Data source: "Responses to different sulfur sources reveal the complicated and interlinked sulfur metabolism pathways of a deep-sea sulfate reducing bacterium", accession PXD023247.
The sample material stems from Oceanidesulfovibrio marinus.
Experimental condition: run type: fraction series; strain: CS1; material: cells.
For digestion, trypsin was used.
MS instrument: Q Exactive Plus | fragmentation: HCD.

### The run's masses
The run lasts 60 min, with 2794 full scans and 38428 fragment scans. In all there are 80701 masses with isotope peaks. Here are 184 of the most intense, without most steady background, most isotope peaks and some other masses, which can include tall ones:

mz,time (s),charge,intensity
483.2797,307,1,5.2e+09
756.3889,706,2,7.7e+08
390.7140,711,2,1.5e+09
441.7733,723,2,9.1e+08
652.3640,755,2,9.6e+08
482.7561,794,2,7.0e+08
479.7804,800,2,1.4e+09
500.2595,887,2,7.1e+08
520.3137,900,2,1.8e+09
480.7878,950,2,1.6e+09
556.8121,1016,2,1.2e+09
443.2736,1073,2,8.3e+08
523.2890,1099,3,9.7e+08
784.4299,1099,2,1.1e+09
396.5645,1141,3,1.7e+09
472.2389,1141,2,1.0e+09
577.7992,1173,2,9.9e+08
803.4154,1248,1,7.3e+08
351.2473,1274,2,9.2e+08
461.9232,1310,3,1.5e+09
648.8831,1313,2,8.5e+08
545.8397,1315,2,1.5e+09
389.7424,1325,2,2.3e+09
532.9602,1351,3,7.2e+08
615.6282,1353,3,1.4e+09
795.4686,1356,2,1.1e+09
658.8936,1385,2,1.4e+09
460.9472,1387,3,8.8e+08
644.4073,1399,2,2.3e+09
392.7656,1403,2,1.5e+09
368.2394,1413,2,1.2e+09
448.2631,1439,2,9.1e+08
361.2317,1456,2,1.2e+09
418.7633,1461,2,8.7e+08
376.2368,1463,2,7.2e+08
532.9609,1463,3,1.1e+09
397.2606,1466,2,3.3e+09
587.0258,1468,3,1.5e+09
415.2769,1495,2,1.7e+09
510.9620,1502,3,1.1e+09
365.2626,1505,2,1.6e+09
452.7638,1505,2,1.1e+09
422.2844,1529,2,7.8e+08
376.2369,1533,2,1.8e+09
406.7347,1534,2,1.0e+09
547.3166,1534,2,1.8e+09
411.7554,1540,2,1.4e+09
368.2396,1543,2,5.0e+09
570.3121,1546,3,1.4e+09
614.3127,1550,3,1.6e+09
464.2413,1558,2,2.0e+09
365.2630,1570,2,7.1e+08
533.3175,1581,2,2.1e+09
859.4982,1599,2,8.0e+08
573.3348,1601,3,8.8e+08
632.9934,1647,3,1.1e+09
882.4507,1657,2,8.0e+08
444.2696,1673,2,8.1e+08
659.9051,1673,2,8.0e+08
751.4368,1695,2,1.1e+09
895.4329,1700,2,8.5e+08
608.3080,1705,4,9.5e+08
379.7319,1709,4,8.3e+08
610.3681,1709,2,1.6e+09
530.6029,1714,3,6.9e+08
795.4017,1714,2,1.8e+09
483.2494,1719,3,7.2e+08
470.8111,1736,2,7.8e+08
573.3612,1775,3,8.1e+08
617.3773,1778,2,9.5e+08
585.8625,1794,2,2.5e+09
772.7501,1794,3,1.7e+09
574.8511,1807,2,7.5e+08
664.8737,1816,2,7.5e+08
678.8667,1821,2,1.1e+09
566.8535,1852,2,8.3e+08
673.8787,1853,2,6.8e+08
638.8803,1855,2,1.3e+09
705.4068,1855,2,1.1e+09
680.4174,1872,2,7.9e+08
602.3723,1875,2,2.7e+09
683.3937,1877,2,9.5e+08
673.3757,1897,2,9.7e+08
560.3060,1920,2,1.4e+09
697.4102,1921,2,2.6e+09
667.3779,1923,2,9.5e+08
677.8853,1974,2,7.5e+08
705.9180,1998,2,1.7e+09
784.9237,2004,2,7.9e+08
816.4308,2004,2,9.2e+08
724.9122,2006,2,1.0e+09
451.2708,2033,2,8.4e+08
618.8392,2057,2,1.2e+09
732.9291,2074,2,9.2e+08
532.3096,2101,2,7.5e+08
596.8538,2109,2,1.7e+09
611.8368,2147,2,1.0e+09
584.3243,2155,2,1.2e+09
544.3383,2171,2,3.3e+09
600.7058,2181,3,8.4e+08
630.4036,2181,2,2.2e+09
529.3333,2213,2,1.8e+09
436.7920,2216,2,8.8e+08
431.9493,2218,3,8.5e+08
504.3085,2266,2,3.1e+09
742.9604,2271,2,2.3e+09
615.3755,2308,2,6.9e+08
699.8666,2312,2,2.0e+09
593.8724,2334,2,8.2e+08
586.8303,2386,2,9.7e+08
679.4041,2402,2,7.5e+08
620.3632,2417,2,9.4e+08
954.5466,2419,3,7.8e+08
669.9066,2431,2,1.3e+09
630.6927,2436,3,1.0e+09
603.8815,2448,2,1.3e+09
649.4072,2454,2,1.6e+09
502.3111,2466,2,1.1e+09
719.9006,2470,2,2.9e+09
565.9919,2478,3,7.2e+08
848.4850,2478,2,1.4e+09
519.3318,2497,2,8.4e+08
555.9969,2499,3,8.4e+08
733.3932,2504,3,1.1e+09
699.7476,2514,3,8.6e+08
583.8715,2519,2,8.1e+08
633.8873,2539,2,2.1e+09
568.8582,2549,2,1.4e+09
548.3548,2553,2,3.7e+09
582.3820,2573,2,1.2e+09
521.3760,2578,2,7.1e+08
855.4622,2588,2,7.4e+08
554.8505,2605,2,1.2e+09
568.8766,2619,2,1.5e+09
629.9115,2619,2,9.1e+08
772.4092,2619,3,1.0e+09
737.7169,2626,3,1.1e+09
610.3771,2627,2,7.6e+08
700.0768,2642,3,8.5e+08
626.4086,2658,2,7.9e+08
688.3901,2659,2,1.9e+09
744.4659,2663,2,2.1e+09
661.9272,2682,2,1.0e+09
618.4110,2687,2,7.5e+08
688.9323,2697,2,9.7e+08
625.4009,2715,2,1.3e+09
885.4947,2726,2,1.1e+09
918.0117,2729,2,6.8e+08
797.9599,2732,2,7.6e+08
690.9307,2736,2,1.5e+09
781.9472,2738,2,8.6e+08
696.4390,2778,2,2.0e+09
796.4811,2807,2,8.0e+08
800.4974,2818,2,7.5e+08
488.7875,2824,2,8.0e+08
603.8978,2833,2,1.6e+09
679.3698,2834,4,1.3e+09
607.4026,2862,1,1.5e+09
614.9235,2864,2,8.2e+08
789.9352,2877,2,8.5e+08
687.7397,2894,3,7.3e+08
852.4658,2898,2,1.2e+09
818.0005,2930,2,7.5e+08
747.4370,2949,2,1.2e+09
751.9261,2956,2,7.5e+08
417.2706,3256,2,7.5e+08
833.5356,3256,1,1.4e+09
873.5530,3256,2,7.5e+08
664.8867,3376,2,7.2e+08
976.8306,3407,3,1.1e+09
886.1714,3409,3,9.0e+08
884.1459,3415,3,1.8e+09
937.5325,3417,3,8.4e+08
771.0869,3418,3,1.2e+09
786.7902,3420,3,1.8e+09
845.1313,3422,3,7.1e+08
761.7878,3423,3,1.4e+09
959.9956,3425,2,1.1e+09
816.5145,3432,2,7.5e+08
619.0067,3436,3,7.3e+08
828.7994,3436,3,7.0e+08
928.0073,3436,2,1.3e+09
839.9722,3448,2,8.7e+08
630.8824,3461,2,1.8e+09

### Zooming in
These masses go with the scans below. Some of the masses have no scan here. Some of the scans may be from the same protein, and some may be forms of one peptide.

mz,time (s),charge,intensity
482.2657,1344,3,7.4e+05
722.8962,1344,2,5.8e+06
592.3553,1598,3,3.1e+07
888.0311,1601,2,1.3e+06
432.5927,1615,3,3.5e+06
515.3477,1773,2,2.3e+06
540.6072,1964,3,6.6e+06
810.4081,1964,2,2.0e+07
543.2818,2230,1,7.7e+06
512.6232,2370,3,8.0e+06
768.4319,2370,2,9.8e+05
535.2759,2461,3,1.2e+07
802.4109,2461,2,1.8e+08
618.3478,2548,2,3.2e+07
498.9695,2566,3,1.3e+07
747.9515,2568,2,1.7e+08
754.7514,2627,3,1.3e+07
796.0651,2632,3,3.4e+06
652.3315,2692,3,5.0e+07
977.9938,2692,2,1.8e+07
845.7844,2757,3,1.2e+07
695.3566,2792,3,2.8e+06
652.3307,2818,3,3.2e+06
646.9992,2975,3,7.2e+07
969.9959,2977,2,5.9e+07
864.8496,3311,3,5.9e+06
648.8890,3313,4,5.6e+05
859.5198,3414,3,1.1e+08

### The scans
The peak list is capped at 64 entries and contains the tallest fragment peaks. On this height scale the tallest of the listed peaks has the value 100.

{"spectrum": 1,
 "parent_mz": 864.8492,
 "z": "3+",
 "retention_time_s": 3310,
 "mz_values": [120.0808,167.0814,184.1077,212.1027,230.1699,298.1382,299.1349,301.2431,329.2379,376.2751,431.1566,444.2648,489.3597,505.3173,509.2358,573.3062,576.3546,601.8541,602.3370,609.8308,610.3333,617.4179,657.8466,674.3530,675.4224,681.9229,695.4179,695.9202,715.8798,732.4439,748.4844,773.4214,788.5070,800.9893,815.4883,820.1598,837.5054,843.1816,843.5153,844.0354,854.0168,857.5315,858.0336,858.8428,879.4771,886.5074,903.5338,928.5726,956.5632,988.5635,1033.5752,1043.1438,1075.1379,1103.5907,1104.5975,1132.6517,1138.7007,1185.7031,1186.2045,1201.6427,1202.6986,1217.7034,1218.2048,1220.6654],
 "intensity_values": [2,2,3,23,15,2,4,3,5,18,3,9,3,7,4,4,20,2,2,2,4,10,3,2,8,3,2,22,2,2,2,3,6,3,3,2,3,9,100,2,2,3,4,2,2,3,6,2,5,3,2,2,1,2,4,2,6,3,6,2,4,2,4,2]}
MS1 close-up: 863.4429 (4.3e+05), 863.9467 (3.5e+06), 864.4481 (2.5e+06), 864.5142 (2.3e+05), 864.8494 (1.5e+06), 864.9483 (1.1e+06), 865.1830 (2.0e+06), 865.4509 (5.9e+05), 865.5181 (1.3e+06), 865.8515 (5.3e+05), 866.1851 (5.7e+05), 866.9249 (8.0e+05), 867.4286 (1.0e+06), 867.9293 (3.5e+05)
Fragment assignments: 376.2751 y1, 489.3597 y2, 617.4179 y3, 732.4439 y4, 879.4771 y5, 1202.6986 y8, 601.8541 y8^2, 854.0168 y10^2, 1075.1379 y14^2, 1132.6517 y15^2, 329.2379 b1, 444.2648 b2, 573.3062 b3, 674.3530 b4, 773.4214 b5, 886.5074 b6, 1033.5752 b7, 695.9202 b8^2, 800.9893 b10^2, 857.5315 b11^2, 988.5635 b13^2, 1138.7007 y8-CH4SO, 1043.1438 y14-CH4SO^2, 301.2431 a1, 843.5153 prec-CH4SO^3, 858.8428 prec-H2O^3, 120.0808 F immonium, 230.1699 whole tag, 858.0336 b11^2 iso1
Leading candidate: (+229.16)-VDETVLFK(+229.16)PLLM(+15.99)DQLK(+229.16)
How sure: firm, 99%

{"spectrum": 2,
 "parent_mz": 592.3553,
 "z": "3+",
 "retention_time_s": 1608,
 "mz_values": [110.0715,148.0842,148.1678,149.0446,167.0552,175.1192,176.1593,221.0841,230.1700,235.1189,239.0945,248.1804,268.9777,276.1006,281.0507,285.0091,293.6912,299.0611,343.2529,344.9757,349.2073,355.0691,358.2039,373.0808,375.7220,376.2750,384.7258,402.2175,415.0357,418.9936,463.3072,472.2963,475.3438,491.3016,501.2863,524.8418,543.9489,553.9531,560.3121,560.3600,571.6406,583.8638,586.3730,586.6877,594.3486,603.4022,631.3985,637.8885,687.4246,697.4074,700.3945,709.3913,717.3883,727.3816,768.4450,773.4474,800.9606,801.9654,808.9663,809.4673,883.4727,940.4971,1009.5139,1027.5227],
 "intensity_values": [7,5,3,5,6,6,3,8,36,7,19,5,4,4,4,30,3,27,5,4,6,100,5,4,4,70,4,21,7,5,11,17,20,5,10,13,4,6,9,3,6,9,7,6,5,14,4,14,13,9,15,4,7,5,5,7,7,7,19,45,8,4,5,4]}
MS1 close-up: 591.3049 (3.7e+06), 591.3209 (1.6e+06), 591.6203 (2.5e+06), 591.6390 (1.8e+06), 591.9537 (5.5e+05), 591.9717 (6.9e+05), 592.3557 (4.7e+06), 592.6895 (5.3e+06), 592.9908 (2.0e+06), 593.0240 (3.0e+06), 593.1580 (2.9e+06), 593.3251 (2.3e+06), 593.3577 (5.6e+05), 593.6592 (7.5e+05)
Fragment assignments: 376.2750 y1, 491.3016 y2, 524.8418 y5^2, 637.8885 y7^2, 687.4246 y8^2, 402.2175 b2, 501.2863 b3, 727.3816 b5, 700.3945 b9^2, 586.3730 internal LK(+229.16)D, 230.1700 whole tag
Leading candidate: (+229.16)-GDVPESLK(+229.16)DK(+229.16)
How sure: firm, 99%
Probably co-isolated: (+229.16)-LEPQADGSM(+15.99)QVK(+229.16) (3+), giving 472.2963 b2, 475.3438 y2, 603.4022 y3, 697.4074 b4, 768.4450 b5, 883.4727 b6, 940.4971 b7, 1009.5139 y7, 1027.5227 b8

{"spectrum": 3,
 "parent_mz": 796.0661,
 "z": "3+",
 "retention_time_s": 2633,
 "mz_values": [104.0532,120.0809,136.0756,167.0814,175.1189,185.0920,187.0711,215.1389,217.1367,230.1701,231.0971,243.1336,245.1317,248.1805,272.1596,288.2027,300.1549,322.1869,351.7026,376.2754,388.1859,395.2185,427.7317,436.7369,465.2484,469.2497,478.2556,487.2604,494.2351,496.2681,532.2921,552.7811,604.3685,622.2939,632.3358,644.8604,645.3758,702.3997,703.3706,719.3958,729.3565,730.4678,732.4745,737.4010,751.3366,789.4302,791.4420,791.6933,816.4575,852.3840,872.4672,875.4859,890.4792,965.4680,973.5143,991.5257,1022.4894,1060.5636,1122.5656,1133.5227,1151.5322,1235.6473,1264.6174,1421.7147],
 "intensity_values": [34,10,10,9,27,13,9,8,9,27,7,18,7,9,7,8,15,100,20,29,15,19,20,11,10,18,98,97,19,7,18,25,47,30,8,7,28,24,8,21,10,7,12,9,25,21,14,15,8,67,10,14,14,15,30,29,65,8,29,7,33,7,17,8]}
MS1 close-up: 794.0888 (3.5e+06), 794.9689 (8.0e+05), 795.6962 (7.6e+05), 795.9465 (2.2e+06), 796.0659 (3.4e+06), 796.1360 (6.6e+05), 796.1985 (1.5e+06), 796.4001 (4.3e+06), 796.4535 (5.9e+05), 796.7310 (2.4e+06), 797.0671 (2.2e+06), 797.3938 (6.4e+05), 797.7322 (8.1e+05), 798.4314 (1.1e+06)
Fragment assignments: 175.1189 y1, 322.1869 y2, 494.2351 y4, 622.2939 y5, 751.3366 y6, 852.3840 y7, 965.4680 y8, 1022.4894 y9, 1151.5322 y10, 1264.6174 y11, 532.2921 b3, 645.3758 b4, 702.3997 b5, 789.4302 b6, 890.4792 b7, 991.5257 b8, 1122.5656 b9, 1235.6473 b10, 1421.7147 b12, 1133.5227 y10-H2O, 872.4672 b7-H2O, 973.5143 b8-H2O, 187.0711 internal EG, 215.1389 internal IT, 217.1367 internal ML-CO, 231.0971 internal TE, 243.1336 internal LE, 245.1317 internal ML, 272.1596 internal GIT, 300.1549 internal LEG, 104.0532 M immonium, 120.0809 F immonium, 230.1701 whole tag
Leading candidate: (+229.16)-TSNIGSTTMLEGITEQGDFR
How sure: firm, 99%

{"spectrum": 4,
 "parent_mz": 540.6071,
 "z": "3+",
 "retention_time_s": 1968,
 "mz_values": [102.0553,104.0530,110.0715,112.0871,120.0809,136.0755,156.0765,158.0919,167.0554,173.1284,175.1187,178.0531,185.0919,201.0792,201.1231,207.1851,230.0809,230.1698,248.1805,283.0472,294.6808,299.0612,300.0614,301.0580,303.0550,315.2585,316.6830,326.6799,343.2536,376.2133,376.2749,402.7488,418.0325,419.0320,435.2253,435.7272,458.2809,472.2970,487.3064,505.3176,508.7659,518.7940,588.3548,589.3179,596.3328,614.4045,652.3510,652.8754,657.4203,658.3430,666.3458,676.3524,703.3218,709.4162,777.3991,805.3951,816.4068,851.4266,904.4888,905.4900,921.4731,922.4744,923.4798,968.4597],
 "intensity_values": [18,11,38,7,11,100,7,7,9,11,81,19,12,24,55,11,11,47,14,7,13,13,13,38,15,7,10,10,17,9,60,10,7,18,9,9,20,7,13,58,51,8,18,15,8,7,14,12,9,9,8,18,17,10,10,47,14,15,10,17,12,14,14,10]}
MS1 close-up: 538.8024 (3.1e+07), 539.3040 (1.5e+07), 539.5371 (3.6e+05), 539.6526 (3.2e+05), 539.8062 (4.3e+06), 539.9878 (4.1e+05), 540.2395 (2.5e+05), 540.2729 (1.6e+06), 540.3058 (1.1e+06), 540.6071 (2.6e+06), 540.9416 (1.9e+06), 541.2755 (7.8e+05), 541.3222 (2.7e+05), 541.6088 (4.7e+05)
Fragment assignments: 376.2749 y1, 505.3176 y2, 652.3510 y3, 326.6799 y3^2, 343.2536 b1, 458.2809 b2, 589.3179 b3, 676.3524 b4, 805.3951 b5, 968.4597 b6, 487.3064 y2-H2O, 588.3548 y3-CH4SO, 294.6808 y3-CH4SO^2, 658.3430 b4-H2O, 315.2585 a1, 777.3991 a5, 102.0553 E immonium, 104.0530 M immonium, 136.0755 Y immonium, 230.1698 whole tag
Leading candidate: (+229.16)-LDMSEYM(+15.99)EK(+229.16)
How sure: firm, 99%

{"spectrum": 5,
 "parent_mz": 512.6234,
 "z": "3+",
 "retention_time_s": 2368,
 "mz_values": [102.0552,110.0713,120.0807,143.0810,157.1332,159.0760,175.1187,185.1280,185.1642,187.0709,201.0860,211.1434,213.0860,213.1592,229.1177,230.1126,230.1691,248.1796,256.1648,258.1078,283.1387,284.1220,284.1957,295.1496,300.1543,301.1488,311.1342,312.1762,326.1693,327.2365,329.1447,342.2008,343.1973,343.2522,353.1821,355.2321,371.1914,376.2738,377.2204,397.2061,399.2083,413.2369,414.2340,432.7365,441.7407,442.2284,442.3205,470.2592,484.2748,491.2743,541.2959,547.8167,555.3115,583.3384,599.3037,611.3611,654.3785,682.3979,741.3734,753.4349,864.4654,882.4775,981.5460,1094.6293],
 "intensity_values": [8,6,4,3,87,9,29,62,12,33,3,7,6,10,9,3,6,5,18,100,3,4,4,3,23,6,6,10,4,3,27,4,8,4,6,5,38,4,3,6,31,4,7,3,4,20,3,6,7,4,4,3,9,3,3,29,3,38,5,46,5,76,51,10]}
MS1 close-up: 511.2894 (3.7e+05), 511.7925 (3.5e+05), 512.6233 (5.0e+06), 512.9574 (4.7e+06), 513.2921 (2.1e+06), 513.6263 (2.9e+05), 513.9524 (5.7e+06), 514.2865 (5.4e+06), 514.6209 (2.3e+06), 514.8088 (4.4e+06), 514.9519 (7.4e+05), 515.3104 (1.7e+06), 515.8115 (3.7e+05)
Fragment assignments: 175.1187 y1, 312.1762 y2, 399.2083 y3, 611.3611 y5, 682.3979 y6, 753.4349 y7, 377.2204 y7^2, 882.4775 y8, 441.7407 y8^2, 981.5460 y9, 491.2743 y9^2, 1094.6293 y10, 547.8167 y10^2, 583.3384 y11^2, 185.1280 b2, 300.1543 b3, 371.1914 b4, 442.2284 b5, 555.3115 b6, 654.3785 b7, 295.1496 y2-NH3, 864.4654 y8-H2O, 432.7365 y8-H2O^2, 353.1821 b4-H2O, 157.1332 a2, 343.1973 a4, 414.2340 a5, 143.0810 internal AA, 159.0760 internal AD-CO, 185.1642 internal LV-CO, 187.0709 internal AD, 201.0860 internal EA, 213.1592 internal LV, 229.1177 internal VE, 256.1648 internal AAL, 258.1078 internal ADA, 284.1957 internal ALV, 329.1447 internal ADAA, 342.2008 internal LVE, 355.2321 internal AALV, 413.2369 internal ALVE, 102.0552 E immonium, 110.0713 H immonium
Leading candidate: IADAALVEAAVLSHR
How sure: firm, 99%

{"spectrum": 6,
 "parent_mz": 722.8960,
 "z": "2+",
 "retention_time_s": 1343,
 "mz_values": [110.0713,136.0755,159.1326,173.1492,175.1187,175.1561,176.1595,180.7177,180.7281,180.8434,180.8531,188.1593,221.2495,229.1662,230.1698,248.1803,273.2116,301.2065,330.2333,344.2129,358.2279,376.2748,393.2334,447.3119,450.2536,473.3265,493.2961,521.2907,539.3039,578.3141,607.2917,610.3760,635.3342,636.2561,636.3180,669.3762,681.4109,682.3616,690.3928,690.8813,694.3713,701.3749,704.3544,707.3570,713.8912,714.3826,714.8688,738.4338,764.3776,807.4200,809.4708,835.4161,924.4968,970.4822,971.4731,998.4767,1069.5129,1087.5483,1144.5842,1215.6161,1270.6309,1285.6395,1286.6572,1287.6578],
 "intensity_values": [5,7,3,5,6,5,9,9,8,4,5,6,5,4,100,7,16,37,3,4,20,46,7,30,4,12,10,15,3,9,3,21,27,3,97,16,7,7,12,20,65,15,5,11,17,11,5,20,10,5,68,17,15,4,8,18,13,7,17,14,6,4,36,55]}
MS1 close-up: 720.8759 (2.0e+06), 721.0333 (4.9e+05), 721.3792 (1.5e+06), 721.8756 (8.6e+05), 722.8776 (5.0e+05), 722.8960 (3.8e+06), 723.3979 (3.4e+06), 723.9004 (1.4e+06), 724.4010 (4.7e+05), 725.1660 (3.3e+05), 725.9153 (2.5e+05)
Fragment assignments: 376.2748 y1, 447.3119 y2, 610.3760 y3, 681.4109 y4, 738.4338 y5, 809.4708 y6, 924.4968 y7, 1144.5842 y9, 301.2065 b1, 358.2279 b2, 521.2907 b3, 636.3180 b4, 707.3570 b5, 764.3776 b6, 835.4161 b7, 998.4767 b8, 1069.5129 b9, 273.2116 a1, 330.2333 a2, 493.2961 a3, 807.4200 a7, 970.4822 a8, 713.8912 prec-H2O^2, 714.3826 prec-NH3^2, 136.0755 Y immonium, 230.1698 whole tag
Leading candidate: (+229.16)-AGYDAGAYAK(+229.16)
How sure: firm, 99%

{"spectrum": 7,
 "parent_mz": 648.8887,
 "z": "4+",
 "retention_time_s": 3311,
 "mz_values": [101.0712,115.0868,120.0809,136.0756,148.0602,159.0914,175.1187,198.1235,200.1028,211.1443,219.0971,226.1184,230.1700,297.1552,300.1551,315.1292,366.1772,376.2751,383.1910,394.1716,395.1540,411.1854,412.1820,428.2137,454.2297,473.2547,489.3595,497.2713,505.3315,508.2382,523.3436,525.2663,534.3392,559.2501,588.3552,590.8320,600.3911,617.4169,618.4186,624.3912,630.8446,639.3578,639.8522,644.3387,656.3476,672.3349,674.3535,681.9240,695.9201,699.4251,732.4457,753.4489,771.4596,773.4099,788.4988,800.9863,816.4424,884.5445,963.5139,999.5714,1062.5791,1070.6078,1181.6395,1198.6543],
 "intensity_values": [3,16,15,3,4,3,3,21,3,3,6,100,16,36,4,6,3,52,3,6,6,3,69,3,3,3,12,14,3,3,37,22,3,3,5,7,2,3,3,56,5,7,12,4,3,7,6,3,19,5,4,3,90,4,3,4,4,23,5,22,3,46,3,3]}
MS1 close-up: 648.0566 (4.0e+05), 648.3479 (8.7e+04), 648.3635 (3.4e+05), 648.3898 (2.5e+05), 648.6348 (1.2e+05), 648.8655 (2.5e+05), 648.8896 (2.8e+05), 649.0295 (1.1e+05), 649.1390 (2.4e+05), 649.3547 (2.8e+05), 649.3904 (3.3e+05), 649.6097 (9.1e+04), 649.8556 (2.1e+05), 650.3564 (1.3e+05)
The same neutral mass as scan 1, in a different charge state and at about the same time. Recurring here: that scan's b4, b8^2, b10^2, y1, y2, y3 and y4.
Fragment assignments: 376.2751 y1, 489.3595 y2, 617.4169 y3, 732.4457 y4, 674.3535 b4, 695.9201 b8^2, 800.9863 b10^2, 600.3911 y3-NH3, 656.3476 b4-H2O, 101.0712 Q immonium, 120.0809 F immonium, 230.1700 whole tag
Leading candidate: (+229.16)-VDETVLFK(+229.16)PLLM(+15.99)DQLK(+229.16)
How sure: good, 90%

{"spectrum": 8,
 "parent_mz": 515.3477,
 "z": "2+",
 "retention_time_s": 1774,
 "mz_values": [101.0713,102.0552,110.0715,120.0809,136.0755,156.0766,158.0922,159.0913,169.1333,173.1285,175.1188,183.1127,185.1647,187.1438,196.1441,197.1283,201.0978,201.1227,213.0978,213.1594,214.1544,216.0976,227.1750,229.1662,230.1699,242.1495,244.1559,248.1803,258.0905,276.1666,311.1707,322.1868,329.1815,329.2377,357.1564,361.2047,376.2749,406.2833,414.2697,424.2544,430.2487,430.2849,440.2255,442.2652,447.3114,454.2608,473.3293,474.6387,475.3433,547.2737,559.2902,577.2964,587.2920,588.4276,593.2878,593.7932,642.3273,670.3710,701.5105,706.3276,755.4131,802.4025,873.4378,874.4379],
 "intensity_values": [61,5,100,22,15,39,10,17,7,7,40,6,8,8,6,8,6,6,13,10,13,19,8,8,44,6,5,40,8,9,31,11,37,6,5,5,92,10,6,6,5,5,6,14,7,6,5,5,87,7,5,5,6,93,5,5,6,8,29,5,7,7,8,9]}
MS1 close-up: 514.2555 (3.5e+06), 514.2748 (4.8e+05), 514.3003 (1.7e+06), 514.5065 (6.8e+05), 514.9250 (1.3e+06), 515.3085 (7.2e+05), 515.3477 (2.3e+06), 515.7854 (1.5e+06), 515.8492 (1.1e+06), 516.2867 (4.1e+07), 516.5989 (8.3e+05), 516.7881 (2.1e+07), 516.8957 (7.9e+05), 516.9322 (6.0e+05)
Fragment assignments: 376.2749 y1, 475.3433 y2, 588.4276 y3, 701.5105 y4, 201.1227 b2, 329.1815 b3, 442.2652 b4, 183.1127 b2-H2O, 311.1707 b3-H2O, 424.2544 b4-H2O, 173.1285 a2, 414.2697 a4, 101.0713 Q immonium, 230.1699 whole tag
Leading candidate: LSQILVK(+229.16)
How sure: firm, 98%

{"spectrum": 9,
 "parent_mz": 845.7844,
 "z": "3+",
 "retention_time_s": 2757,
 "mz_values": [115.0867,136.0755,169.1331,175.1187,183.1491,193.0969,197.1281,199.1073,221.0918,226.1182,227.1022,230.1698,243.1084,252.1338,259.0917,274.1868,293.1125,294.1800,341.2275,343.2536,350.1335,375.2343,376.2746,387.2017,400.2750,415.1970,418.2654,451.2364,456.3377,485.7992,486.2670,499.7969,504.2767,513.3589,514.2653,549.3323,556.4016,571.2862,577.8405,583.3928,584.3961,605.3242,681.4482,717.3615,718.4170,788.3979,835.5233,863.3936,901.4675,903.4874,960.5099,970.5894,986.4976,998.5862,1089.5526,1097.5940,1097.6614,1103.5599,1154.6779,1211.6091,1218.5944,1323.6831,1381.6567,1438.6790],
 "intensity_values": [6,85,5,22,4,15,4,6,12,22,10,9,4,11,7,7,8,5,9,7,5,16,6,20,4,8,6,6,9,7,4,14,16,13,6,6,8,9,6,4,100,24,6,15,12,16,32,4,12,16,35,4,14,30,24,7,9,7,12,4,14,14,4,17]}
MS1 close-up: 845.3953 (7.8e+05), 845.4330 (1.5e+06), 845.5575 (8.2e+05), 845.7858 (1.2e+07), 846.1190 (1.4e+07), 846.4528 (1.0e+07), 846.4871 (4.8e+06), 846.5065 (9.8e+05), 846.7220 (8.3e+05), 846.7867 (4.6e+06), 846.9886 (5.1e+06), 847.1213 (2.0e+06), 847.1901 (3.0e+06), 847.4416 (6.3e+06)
Fragment assignments: 175.1187 y1, 274.1868 y2, 375.2343 y3, 504.2767 y4, 605.3242 y5, 903.4874 y8, 960.5099 y9, 1089.5526 y10, 1218.5944 y11, 1381.6567 y12, 1438.6790 y13, 343.2536 b1, 456.3377 b2, 513.3589 b3, 584.3961 b4, 681.4482 b5, 835.5233 b7, 998.5862 b8, 1097.6614 b9, 1154.6779 b10, 486.2670 y4-H2O, 556.4016 a4, 970.5894 a8, 193.0969 internal GY-CO, 221.0918 internal GY, 226.1182 internal GAP, 243.1084 internal GGQ, 252.1338 internal PPG, 259.0917 internal EE, 293.1125 internal YE, 350.1335 internal GYE, 415.1970 internal PPGY, 514.2653 internal PPGYV, 571.2862 internal PPGYVG, 136.0755 Y immonium, 230.1698 whole tag
Leading candidate: (+229.16)-LIGAPPGYVGYEEGGQLTETVR
How sure: firm, 99%

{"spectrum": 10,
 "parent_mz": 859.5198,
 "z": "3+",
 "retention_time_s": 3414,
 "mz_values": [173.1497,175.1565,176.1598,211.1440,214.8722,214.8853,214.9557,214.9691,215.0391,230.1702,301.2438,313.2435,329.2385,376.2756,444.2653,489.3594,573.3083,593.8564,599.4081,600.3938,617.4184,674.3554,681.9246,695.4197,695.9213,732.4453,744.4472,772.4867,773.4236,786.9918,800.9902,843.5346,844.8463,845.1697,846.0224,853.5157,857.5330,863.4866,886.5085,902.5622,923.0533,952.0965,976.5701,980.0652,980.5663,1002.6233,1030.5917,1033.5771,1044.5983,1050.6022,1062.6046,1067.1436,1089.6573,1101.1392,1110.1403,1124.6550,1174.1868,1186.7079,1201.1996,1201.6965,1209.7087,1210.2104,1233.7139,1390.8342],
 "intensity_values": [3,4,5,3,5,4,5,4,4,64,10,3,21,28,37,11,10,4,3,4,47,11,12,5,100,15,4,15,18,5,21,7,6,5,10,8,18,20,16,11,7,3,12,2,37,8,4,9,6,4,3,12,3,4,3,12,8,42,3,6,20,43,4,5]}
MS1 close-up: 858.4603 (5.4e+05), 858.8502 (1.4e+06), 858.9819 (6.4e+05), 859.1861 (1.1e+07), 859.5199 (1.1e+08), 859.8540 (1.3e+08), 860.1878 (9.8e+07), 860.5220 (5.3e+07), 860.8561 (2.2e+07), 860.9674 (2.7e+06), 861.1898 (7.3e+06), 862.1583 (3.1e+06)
Relative to scan 7, the neutral mass is about 15.99 Da lighter. The peaks in common include that scan's b4, b8^2, b10^2, y1, y2, y3 and y4.
Fragment assignments: 376.2756 y1, 489.3594 y2, 617.4184 y3, 732.4453 y4, 863.4866 y5, 976.5701 y6, 1089.6573 y7, 1186.7079 y8, 593.8564 y8^2, 772.4867 y9^2, 846.0224 y10^2, 902.5622 y11^2, 952.0965 y12^2, 1002.6233 y13^2, 1067.1436 y14^2, 1124.6550 y15^2, 329.2385 b1, 444.2653 b2, 573.3083 b3, 674.3554 b4, 773.4236 b5, 886.5085 b6, 1033.5771 b7, 1390.8342 b8, 695.9213 b8^2, 744.4472 b9^2, 800.9902 b10^2, 857.5330 b11^2, 923.0533 b12^2, 980.5663 b13^2, 1044.5983 b14^2, 1101.1392 b15^2, 599.4081 y3-H2O, 600.3938 y3-NH3, 301.2438 a1, 853.5157 prec-H2O^3, 211.1440 internal PL, 230.1702 whole tag
Leading candidate: (+229.16)-VDETVLFK(+229.16)PLLMDQLK(+229.16)
How sure: firm, 99%

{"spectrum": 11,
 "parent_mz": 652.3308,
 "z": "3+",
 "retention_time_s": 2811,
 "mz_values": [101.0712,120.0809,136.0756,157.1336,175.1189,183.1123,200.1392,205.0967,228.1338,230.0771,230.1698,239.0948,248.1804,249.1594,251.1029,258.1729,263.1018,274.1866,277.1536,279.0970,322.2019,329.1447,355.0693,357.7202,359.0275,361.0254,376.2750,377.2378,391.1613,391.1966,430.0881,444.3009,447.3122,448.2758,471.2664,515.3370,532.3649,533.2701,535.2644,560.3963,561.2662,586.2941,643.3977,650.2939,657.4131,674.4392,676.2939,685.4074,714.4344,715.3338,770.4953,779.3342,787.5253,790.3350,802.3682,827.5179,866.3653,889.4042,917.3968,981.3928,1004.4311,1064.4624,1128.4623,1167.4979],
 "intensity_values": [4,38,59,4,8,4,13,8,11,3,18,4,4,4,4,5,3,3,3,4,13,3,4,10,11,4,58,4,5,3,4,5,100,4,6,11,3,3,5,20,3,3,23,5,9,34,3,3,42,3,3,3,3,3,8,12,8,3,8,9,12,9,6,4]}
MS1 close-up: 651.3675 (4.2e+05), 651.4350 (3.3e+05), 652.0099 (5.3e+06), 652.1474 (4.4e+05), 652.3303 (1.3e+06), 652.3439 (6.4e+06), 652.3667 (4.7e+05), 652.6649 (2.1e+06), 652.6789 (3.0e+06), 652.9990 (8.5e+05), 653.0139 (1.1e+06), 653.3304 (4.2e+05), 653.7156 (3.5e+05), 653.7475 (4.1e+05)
Fragment assignments: 175.1189 y1, 274.1866 y2, 535.2644 y4, 650.2939 y5, 779.3342 y6, 866.3653 y7, 981.3928 y8, 1128.4623 y9, 444.3009 b2, 515.3370 b3, 643.3977 b4, 714.4344 b5, 827.5179 b6, 471.2664 y4-CH4SO, 586.2941 y5-CH4SO, 715.3338 y6-CH4SO, 802.3682 y7-CH4SO, 917.3968 y8-CH4SO, 1064.4624 y9-CH4SO, 101.0712 Q immonium, 120.0809 F immonium, 230.1698 whole tag
Leading candidate: (+229.16)-TLAQALFDSEDNM(+15.99)VR
How sure: firm, 99%

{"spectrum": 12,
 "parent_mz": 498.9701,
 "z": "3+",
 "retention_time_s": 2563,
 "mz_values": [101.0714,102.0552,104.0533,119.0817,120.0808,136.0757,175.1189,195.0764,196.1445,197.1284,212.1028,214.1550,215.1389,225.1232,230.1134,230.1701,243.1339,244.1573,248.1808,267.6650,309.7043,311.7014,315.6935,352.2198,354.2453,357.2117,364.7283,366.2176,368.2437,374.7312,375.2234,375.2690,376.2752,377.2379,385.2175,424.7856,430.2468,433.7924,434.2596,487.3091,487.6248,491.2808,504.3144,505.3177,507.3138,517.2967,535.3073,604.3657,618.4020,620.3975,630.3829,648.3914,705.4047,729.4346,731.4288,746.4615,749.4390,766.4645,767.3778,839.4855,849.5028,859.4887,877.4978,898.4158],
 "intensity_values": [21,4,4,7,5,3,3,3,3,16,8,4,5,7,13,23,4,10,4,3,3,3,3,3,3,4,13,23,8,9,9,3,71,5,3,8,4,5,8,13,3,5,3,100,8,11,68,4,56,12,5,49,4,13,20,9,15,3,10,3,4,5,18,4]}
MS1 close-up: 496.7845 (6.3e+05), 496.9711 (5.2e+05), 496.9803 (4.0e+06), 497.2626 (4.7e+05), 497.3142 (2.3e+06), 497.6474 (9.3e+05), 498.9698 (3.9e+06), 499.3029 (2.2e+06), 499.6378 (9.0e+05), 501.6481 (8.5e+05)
Fragment assignments: 376.2752 y1, 505.3177 y2, 618.4020 y3, 309.7043 y3^2, 746.4615 y4, 377.2379 b1, 434.2596 b2, 535.3073 b3, 648.3914 b4, 749.4390 b5, 877.4978 b6, 487.3091 y2-H2O, 244.1573 y2-H2O^2, 729.4346 y4-NH3, 364.7283 y4-H2O^2, 517.2967 b3-H2O, 630.3829 b4-H2O, 731.4288 b5-H2O, 859.4887 b6-H2O, 507.3138 a3, 620.3975 a4, 849.5028 a6, 197.1284 internal TL-H2O, 212.1028 internal TQ-H2O, 215.1389 internal TL, 225.1232 internal LE-H2O, 230.1134 internal TQ, 243.1339 internal LE, 101.0714 Q immonium, 102.0552 E immonium, 120.0808 F immonium, 230.1701 whole tag
Leading candidate: (+229.16)-FGTLTQLEK(+229.16)
How sure: firm, 99%

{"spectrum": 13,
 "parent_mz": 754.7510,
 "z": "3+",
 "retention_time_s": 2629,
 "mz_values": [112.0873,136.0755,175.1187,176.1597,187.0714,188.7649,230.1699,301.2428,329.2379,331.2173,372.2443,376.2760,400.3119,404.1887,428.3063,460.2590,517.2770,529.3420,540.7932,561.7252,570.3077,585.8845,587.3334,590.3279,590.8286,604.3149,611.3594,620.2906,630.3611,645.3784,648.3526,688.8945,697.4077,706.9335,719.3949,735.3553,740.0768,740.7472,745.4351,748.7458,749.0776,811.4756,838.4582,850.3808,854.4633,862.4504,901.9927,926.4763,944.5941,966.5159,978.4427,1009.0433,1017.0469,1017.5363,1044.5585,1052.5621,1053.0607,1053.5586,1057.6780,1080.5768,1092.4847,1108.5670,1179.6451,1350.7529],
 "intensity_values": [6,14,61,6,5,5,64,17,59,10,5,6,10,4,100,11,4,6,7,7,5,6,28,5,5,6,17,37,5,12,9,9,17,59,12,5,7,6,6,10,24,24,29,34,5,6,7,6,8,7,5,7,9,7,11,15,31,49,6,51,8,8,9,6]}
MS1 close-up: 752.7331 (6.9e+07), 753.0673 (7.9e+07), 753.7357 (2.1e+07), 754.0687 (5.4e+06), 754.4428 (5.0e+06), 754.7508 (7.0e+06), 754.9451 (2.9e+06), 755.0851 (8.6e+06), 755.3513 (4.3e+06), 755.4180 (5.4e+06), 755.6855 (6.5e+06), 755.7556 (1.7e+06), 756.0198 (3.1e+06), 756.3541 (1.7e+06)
Fragment assignments: 175.1187 y1, 587.3334 y5, 944.5941 y6, 1057.6780 y7, 529.3420 y7^2, 585.8845 y8^2, 706.9335 y11^2, 901.9927 y15^2, 966.5159 y16^2, 331.2173 b1, 460.2590 b2, 517.2770 b3, 604.3149 b4, 735.3553 b5, 850.3808 b6, 978.4427 b8, 1092.4847 b9, 838.4582 b12^2, 1009.0433 b15^2, 1044.5585 b16^2, 570.3077 y5-NH3, 748.7458 prec-H2O^3, 749.0776 prec-NH3^3, 112.0873 R-NH3 immonium, 230.1699 whole tag
Leading candidate: (+229.16)-TEGSMDAGNLLK(+229.16)PMLAR
How sure: firm, 99%

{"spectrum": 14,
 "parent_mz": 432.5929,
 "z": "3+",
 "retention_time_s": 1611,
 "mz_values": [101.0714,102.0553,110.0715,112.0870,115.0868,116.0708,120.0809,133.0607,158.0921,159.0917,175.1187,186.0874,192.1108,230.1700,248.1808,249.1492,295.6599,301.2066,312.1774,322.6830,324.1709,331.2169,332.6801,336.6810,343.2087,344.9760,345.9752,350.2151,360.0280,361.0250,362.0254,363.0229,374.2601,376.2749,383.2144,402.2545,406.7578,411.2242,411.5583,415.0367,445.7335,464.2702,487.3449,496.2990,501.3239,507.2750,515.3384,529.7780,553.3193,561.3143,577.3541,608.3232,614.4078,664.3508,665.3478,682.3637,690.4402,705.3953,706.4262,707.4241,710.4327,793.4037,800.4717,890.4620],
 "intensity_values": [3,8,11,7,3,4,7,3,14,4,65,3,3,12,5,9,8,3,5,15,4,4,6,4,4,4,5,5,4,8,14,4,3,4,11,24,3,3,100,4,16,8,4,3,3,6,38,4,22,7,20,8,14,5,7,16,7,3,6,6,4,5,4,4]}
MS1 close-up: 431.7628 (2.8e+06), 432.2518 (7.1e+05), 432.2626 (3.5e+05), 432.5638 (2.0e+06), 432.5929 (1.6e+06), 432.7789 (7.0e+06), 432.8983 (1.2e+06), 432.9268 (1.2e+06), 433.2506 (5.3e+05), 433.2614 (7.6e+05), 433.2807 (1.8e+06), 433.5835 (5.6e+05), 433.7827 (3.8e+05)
Fragment assignments: 175.1187 y1, 312.1774 y2, 383.2144 y3, 192.1108 y3^2, 496.2990 y4, 553.3193 y5, 682.3637 y6, 331.2169 b1, 402.2545 b2, 515.3384 b3, 614.4078 b4, 800.4717 b6, 158.0921 y1-NH3, 664.3508 y6-H2O, 332.6801 y6-H2O^2, 374.2601 a2, 487.3449 a3, 102.0553 E immonium, 110.0715 H immonium, 112.0870 R-NH3 immonium, 230.1700 whole tag
Leading candidate: (+229.16)-TAIVEGLAHR
How sure: firm, 99%

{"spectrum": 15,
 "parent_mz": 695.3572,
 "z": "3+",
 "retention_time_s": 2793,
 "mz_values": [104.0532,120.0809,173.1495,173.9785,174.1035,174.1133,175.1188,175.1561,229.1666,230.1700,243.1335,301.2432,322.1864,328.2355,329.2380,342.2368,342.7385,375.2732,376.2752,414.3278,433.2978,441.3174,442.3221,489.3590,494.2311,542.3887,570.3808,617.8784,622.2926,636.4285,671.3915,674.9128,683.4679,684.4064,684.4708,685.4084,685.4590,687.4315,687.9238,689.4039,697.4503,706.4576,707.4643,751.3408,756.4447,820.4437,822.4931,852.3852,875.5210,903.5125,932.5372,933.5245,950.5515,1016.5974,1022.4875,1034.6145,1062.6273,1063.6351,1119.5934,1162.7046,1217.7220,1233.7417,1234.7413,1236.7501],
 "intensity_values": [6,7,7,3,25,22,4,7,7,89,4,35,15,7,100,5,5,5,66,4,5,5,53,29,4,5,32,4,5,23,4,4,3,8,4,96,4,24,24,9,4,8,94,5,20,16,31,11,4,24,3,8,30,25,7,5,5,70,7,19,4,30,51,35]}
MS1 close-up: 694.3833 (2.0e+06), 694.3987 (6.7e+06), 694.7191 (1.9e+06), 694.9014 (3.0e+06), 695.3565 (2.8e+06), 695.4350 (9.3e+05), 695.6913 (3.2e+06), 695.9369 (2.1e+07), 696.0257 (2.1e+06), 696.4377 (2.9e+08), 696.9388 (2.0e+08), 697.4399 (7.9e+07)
Against scan 3, the neutral mass is about 302.13 Da lighter. Recurring here: that scan's y1, y2, y4, y5, y6, y7 and y9. Moved by the same mass: scan 3's b8 to 689.4039 (b5 here), b9 to 820.4437 (b6 here), b10 to 933.5245 (b7 here), b12 to 1119.5934 (b9 here).
Fragment assignments: 175.1188 y1, 322.1864 y2, 494.2311 y4, 622.2926 y5, 751.3408 y6, 852.3852 y7, 1022.4875 y9, 689.4039 b5, 820.4437 b6, 933.5245 b7, 1119.5934 b9, 671.3915 b5-H2O, 104.0532 M immonium, 120.0809 F immonium, 230.1700 whole tag
Leading candidate: (+229.16)-IGSTTMLEGITEQGDFR
How sure: good, 90%

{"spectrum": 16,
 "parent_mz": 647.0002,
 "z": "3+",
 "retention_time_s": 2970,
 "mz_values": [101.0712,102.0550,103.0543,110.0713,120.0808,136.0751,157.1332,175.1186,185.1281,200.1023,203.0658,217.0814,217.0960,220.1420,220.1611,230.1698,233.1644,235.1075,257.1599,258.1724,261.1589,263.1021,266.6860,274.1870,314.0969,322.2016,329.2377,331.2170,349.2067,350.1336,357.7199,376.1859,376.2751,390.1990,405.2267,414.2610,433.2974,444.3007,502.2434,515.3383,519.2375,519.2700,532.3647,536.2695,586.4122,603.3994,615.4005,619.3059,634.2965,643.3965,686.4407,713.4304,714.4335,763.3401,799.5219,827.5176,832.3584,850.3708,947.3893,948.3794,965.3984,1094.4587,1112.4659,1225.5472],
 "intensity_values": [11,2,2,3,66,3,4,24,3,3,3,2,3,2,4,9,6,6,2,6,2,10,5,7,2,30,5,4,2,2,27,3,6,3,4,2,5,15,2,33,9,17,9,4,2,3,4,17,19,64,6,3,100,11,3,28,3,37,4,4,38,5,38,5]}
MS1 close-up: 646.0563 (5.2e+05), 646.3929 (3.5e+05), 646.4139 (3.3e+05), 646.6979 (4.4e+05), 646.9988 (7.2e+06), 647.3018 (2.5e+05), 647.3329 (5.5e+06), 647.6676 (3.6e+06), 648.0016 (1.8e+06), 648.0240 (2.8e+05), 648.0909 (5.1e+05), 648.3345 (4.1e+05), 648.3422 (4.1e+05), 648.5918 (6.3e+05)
Relative to scan 11, the neutral mass is about 15.99 Da lighter. The peaks in common include that scan's b2, b3, b4, b5, b6, y1 and y2. Moved by the same mass: scan 11's y4 to 519.2700, y5 to 634.2965, y6 to 763.3401, y7 to 850.3708, y8 to 965.3984.
Fragment assignments: 175.1186 y1, 274.1870 y2, 405.2267 y3, 519.2700 y4, 634.2965 y5, 763.3401 y6, 850.3708 y7, 965.3984 y8, 1112.4659 y9, 1225.5472 y10, 331.2170 b1, 444.3007 b2, 515.3383 b3, 643.3965 b4, 714.4335 b5, 827.5176 b6, 257.1599 y2-NH3, 502.2434 y4-NH3, 832.3584 y7-H2O, 947.3893 y8-H2O, 948.3794 y8-NH3, 1094.4587 y9-H2O, 615.4005 a4, 686.4407 a5, 799.5219 a6, 157.1332 internal LA-CO, 185.1281 internal LA, 200.1023 internal AQ, 203.0658 internal DS, 217.0814 internal SE, 233.1644 internal LF-CO, 235.1075 internal FD-CO, 261.1589 internal LF, 263.1021 internal FD, 350.1336 internal FDS, 376.1859 internal LFD, 101.0712 Q immonium, 102.0550 E immonium, 120.0808 F immonium, 230.1698 whole tag
Leading candidate: (+229.16)-TLAQALFDSEDNMVR
How sure: firm, 99%

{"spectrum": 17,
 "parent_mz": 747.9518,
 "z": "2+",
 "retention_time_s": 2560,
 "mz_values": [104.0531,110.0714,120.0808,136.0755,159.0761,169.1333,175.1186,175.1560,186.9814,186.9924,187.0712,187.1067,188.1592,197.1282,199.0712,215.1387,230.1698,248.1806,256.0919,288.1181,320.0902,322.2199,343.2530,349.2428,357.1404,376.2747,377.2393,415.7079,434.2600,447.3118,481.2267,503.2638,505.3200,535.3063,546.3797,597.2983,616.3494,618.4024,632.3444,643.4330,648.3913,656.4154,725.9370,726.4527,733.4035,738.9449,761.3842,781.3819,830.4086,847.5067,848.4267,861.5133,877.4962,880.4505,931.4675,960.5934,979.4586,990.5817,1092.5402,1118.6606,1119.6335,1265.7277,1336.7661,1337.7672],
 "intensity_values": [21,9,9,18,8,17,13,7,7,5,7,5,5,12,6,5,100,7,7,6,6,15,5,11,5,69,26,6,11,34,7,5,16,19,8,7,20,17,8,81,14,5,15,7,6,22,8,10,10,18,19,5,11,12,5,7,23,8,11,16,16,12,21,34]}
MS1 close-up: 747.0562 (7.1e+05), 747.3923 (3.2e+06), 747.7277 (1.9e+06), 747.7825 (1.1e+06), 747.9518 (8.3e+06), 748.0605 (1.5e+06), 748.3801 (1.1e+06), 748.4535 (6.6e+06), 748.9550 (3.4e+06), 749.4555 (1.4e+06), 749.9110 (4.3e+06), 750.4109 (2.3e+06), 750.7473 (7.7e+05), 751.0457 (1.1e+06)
Same neutral mass as scan 12, at another charge and at about the same time. Shared peaks include scan 12's b1, b2, b3, b4, b6, y1, y2 and y3.
Fragment assignments: 376.2747 y1, 505.3200 y2, 618.4024 y3, 847.5067 y5, 960.5934 y6, 1118.6606 y8, 377.2393 b1, 434.2600 b2, 535.3063 b3, 648.3913 b4, 877.4962 b6, 990.5817 b7, 1119.6335 b8, 349.2428 a1, 738.9449 prec-H2O^2, 120.0808 F immonium, 230.1698 whole tag
Leading candidate: (+229.16)-FGTLTQLEK(+229.16)
How sure: firm, 99%
Probably co-isolated: (+229.16)-SSLDESMLTGESMPVAK(+229.16) (3+), giving 447.3118 y2, 546.3797 y3, 632.3444 b4, 643.4330 y4, 761.3842 b5, 979.4586 b7, 1092.5402 b8

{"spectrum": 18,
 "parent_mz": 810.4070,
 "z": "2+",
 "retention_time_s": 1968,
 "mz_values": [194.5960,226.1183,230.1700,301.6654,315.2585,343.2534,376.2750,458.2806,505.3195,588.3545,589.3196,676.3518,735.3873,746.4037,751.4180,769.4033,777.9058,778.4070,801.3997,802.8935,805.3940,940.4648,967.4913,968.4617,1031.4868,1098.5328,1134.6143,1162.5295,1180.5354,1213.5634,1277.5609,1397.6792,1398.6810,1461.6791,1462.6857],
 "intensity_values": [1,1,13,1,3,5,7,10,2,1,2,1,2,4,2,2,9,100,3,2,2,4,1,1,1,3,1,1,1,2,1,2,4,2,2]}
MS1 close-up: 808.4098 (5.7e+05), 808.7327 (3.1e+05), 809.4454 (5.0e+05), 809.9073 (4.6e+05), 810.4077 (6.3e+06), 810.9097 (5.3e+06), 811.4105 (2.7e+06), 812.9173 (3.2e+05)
The same neutral mass as scan 4, in a different charge state and at about the same time. Recurring here: that scan's b1, b2, b3, b4, b5, b6, y1 and y2.
Fragment assignments: 376.2750 y1, 505.3195 y2, 1031.4868 y6, 1162.5295 y7, 1277.5609 y8, 343.2534 b1, 458.2806 b2, 589.3196 b3, 676.3518 b4, 805.3940 b5, 968.4617 b6, 588.3545 y3-CH4SO, 751.4180 y4-CH4SO, 967.4913 y6-CH4SO, 1098.5328 y7-CH4SO, 1213.5634 y8-CH4SO, 1180.5354 b8-CH4SO, 315.2585 a1, 940.4648 a6, 778.4070 prec-CH4SO^2, 801.3997 prec-H2O^2, 230.1700 whole tag
Leading candidate: (+229.16)-LDMSEYM(+15.99)EK(+229.16)
How sure: firm, 99%

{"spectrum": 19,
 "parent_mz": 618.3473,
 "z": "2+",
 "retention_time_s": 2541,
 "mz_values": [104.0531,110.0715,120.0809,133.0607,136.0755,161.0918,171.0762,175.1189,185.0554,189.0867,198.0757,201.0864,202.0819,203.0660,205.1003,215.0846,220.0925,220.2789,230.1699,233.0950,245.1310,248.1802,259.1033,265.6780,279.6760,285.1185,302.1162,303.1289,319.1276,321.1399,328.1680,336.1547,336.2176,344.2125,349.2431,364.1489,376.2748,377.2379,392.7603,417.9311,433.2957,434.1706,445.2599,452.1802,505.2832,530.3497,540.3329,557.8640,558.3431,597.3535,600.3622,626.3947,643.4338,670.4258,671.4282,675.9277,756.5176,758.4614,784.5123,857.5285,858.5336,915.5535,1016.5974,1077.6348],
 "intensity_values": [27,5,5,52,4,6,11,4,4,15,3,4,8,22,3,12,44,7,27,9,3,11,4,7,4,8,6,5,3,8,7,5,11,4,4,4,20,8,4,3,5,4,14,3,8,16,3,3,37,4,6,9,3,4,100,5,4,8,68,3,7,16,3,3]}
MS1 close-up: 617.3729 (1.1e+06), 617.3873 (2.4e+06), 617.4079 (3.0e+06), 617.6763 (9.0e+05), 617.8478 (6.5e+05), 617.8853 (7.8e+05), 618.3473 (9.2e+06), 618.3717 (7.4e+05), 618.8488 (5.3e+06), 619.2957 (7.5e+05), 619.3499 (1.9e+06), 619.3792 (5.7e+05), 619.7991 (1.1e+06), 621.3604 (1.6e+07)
Fragment assignments: 133.0607 y1, 220.0925 y2, 321.1399 y3, 452.1802 y4, 344.2125 b1, 445.2599 b2, 558.3431 b3, 671.4282 b4, 784.5123 b5, 915.5535 b6, 1016.5974 b7, 202.0819 y2-H2O, 203.0660 y2-NH3, 303.1289 y3-H2O, 434.1706 y4-H2O, 540.3329 b3-H2O, 530.3497 a3, 643.4338 a4, 756.5176 a5, 161.0918 internal TS-CO, 171.0762 internal TS-H2O, 189.0867 internal TS, 205.1003 internal MT-CO, 215.0846 internal MT-H2O, 233.0950 internal MT, 245.1310 internal IM, 104.0531 M immonium, 230.1699 whole tag
Leading candidate: (+229.16)-NTILIMTSN
How sure: firm, 99%

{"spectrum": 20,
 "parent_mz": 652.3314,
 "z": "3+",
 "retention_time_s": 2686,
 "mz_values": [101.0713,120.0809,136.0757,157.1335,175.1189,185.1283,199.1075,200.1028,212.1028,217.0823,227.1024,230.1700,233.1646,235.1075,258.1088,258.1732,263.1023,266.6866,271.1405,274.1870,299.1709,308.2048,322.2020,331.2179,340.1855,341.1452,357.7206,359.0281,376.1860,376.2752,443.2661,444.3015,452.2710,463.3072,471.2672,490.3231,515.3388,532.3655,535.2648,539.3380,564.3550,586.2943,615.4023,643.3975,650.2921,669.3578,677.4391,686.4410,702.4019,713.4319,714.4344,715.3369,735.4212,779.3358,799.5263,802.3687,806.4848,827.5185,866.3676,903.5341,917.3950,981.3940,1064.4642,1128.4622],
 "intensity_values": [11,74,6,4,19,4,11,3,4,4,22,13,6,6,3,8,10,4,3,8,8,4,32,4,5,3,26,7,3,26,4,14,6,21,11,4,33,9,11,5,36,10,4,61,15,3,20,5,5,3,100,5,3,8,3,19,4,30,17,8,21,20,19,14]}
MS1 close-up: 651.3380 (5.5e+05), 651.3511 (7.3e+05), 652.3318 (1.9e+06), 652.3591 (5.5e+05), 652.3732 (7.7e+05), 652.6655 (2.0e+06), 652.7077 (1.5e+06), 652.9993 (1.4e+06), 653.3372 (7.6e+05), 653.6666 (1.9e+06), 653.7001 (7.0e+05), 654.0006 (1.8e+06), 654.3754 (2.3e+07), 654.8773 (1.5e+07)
Same precursor as scan 11, but 2 min earlier. The peaks in common include that scan's y1, y2, y4, y5, y6, y7, y8 and y9.
Fragment assignments: 175.1189 y1, 274.1870 y2, 535.2648 y4, 650.2921 y5, 779.3358 y6, 866.3676 y7, 981.3940 y8, 1128.4622 y9, 331.2179 b1, 444.3015 b2, 515.3388 b3, 643.3975 b4, 714.4344 b5, 827.5185 b6, 471.2672 y4-CH4SO, 586.2943 y5-CH4SO, 715.3369 y6-CH4SO, 802.3687 y7-CH4SO, 917.3950 y8-CH4SO, 1064.4642 y9-CH4SO, 615.4023 a4, 686.4410 a5, 799.5263 a6, 157.1335 internal LA-CO, 185.1283 internal LA, 200.1028 internal AQ, 217.0823 internal SE, 235.1075 internal FD-CO, 263.1023 internal FD, 271.1405 internal AQA, 376.1860 internal LFD, 101.0713 Q immonium, 120.0809 F immonium, 230.1700 whole tag
Leading candidate: (+229.16)-TLAQALFDSEDNM(+15.99)VR
How sure: firm, 99%

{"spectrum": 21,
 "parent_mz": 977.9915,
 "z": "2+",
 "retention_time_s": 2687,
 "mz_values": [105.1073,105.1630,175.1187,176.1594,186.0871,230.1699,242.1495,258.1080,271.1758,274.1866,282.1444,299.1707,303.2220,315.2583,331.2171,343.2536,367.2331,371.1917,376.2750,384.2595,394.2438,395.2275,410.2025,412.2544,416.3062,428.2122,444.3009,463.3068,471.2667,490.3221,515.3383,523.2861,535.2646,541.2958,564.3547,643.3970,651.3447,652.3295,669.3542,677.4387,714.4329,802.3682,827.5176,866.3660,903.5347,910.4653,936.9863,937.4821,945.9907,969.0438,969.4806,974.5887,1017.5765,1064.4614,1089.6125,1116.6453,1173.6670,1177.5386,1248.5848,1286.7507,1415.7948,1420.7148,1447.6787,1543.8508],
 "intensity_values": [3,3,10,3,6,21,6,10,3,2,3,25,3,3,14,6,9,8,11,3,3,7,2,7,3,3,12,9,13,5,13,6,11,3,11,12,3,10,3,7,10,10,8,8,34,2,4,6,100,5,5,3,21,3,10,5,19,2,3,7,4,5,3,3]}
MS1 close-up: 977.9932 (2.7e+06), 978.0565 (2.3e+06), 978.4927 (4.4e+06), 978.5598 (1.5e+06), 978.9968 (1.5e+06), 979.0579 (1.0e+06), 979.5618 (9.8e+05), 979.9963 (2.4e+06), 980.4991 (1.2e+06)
The same neutral mass as scan 11, at another charge, but 2 min earlier. Shared peaks include scan 11's b3, b4, b5, b6, y1, y2, y4 and y7.
Fragment assignments: 175.1187 y1, 274.1866 y2, 535.2646 y4, 866.3660 y7, 331.2171 b1, 444.3009 b2, 515.3383 b3, 643.3970 b4, 714.4329 b5, 827.5176 b6, 974.5887 b7, 1089.6125 b8, 1420.7148 b11, 471.2667 y4-CH4SO, 802.3682 y7-CH4SO, 1064.4614 y9-CH4SO, 1177.5386 y10-CH4SO, 1248.5848 y11-CH4SO, 1447.6787 y13-CH4SO, 303.2220 a1, 416.3062 a2, 945.9907 prec-CH4SO^2, 969.4806 prec-NH3^2, 230.1699 whole tag
Leading candidate: (+229.16)-TLAQALFDSEDNM(+15.99)VR
How sure: firm, 99%

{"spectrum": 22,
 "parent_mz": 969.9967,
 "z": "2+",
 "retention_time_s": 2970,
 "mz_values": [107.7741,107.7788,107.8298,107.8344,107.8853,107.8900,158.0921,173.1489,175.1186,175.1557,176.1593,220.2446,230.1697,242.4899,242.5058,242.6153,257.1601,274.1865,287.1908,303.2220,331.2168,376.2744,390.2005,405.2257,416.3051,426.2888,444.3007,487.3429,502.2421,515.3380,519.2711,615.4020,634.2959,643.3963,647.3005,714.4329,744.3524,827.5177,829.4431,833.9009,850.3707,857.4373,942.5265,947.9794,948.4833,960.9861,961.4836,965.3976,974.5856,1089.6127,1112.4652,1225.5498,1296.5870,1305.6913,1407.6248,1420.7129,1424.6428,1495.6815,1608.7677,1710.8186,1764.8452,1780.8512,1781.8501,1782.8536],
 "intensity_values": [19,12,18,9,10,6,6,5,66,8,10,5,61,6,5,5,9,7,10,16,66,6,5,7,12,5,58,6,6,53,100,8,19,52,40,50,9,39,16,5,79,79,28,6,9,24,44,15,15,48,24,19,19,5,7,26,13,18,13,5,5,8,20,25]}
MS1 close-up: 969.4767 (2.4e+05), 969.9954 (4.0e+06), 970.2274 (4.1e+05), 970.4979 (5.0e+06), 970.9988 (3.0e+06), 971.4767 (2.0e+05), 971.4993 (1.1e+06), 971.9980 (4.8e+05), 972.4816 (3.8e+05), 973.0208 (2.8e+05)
The same neutral mass as scan 16, in a different charge state and at about the same time. Shared peaks include scan 16's y2, y3, y4, y5, y7, y8, y9 and y10.
Fragment assignments: 175.1186 y1, 274.1865 y2, 405.2257 y3, 519.2711 y4, 634.2959 y5, 850.3707 y7, 965.3976 y8, 1112.4652 y9, 1225.5498 y10, 1296.5870 y11, 1424.6428 y12, 1495.6815 y13, 1608.7677 y14, 331.2168 b1, 444.3007 b2, 515.3380 b3, 643.3963 b4, 714.4329 b5, 827.5177 b6, 974.5856 b7, 1089.6127 b8, 1305.6913 b10, 1420.7129 b11, 158.0921 y1-NH3, 257.1601 y2-NH3, 502.2421 y4-NH3, 1407.6248 y12-NH3, 426.2888 b2-H2O, 303.2220 a1, 416.3051 a2, 487.3429 a3, 615.4020 a4, 960.9861 prec-H2O^2, 961.4836 prec-NH3^2, 230.1697 whole tag
Leading candidate: (+229.16)-TLAQALFDSEDNMVR
How sure: firm, 99%

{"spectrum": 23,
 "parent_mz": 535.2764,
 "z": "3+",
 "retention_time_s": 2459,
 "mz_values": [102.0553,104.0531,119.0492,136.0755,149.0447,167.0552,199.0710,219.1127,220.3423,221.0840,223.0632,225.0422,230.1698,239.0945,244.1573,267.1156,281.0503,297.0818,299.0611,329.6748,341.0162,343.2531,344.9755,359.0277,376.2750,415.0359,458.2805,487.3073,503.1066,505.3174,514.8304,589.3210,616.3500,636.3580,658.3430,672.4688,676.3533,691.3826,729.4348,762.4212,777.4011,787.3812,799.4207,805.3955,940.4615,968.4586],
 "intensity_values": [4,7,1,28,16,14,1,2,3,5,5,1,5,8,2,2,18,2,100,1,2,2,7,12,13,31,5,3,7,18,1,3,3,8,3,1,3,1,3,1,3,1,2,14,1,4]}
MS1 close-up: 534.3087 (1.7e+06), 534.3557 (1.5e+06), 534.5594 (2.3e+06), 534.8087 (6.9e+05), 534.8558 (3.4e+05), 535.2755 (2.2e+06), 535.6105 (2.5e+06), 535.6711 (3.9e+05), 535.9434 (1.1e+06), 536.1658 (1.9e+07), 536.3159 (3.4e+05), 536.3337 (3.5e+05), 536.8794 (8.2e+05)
Compared with scan 18, the neutral mass is about 15.99 Da lighter. Shared peaks include scan 18's b1, b2, b3, b4, b5, b6, y1 and y2.
Fragment assignments: 376.2750 y1, 505.3174 y2, 636.3580 y3, 799.4207 y4, 343.2531 b1, 458.2805 b2, 589.3210 b3, 676.3533 b4, 805.3955 b5, 968.4586 b6, 487.3073 y2-H2O, 244.1573 y2-H2O^2, 658.3430 b4-H2O, 787.3812 b5-H2O, 777.4011 a5, 940.4615 a6, 102.0553 E immonium, 104.0531 M immonium, 136.0755 Y immonium, 230.1698 whole tag
Leading candidate: (+229.16)-LDMSEYMEK(+229.16)
How sure: firm, 99%

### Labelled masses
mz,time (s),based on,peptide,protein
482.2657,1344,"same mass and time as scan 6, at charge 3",(+229.16)-AGYDAGAYAK(+229.16),clpB
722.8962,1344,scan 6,(+229.16)-AGYDAGAYAK(+229.16),clpB
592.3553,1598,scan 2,(+229.16)-GDVPESLK(+229.16)DK(+229.16),clpB
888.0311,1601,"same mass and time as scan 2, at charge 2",(+229.16)-GDVPESLK(+229.16)DK(+229.16),clpB
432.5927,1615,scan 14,(+229.16)-TAIVEGLAHR,clpB
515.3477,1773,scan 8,LSQILVK(+229.16),clpB
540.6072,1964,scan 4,(+229.16)-LDMSEYM(+15.99)EK(+229.16),clpB
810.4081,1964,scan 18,(+229.16)-LDMSEYM(+15.99)EK(+229.16),clpB
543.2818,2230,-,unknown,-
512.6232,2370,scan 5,IADAALVEAAVLSHR,clpB
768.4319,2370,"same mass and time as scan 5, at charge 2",IADAALVEAAVLSHR,clpB
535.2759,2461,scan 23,(+229.16)-LDMSEYMEK(+229.16),clpB
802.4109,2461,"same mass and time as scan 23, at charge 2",(+229.16)-LDMSEYMEK(+229.16),clpB
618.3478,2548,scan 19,(+229.16)-NTILIMTSN,clpB
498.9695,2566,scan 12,(+229.16)-FGTLTQLEK(+229.16),clpB
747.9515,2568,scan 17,(+229.16)-FGTLTQLEK(+229.16),clpB
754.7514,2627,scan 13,(+229.16)-TEGSMDAGNLLK(+229.16)PMLAR,clpB
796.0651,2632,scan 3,(+229.16)-TSNIGSTTMLEGITEQGDFR,clpB
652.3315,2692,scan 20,(+229.16)-TLAQALFDSEDNM(+15.99)VR,clpB
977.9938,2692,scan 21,(+229.16)-TLAQALFDSEDNM(+15.99)VR,clpB
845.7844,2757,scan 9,(+229.16)-LIGAPPGYVGYEEGGQLTETVR,clpB
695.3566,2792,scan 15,(+229.16)-IGSTTMLEGITEQGDFR,clpB
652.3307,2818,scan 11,(+229.16)-TLAQALFDSEDNM(+15.99)VR,clpB
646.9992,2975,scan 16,(+229.16)-TLAQALFDSEDNMVR,clpB
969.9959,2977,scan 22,(+229.16)-TLAQALFDSEDNMVR,clpB
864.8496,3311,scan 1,(+229.16)-VDETVLFK(+229.16)PLLM(+15.99)DQLK(+229.16),clpB
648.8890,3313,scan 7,(+229.16)-VDETVLFK(+229.16)PLLM(+15.99)DQLK(+229.16),clpB
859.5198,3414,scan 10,(+229.16)-VDETVLFK(+229.16)PLLMDQLK(+229.16),clpB

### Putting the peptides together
- Scans 1, 2, 3, 4, 5, 6, 7, 8, 9, 10, 11, 12, 13, 14, 15, 16, 17, 18, 19, 20, 21, 22 and 23: 14 peptides of Chaperone protein ClpB (clpB, A0ABX6NDD3). These scans cover residues 53-62, 90-96, 218-227, 231-240, 294-310, 370-384, 508-516, 629-652, 658-679, 723-748 and 771-786 of its 884 residues.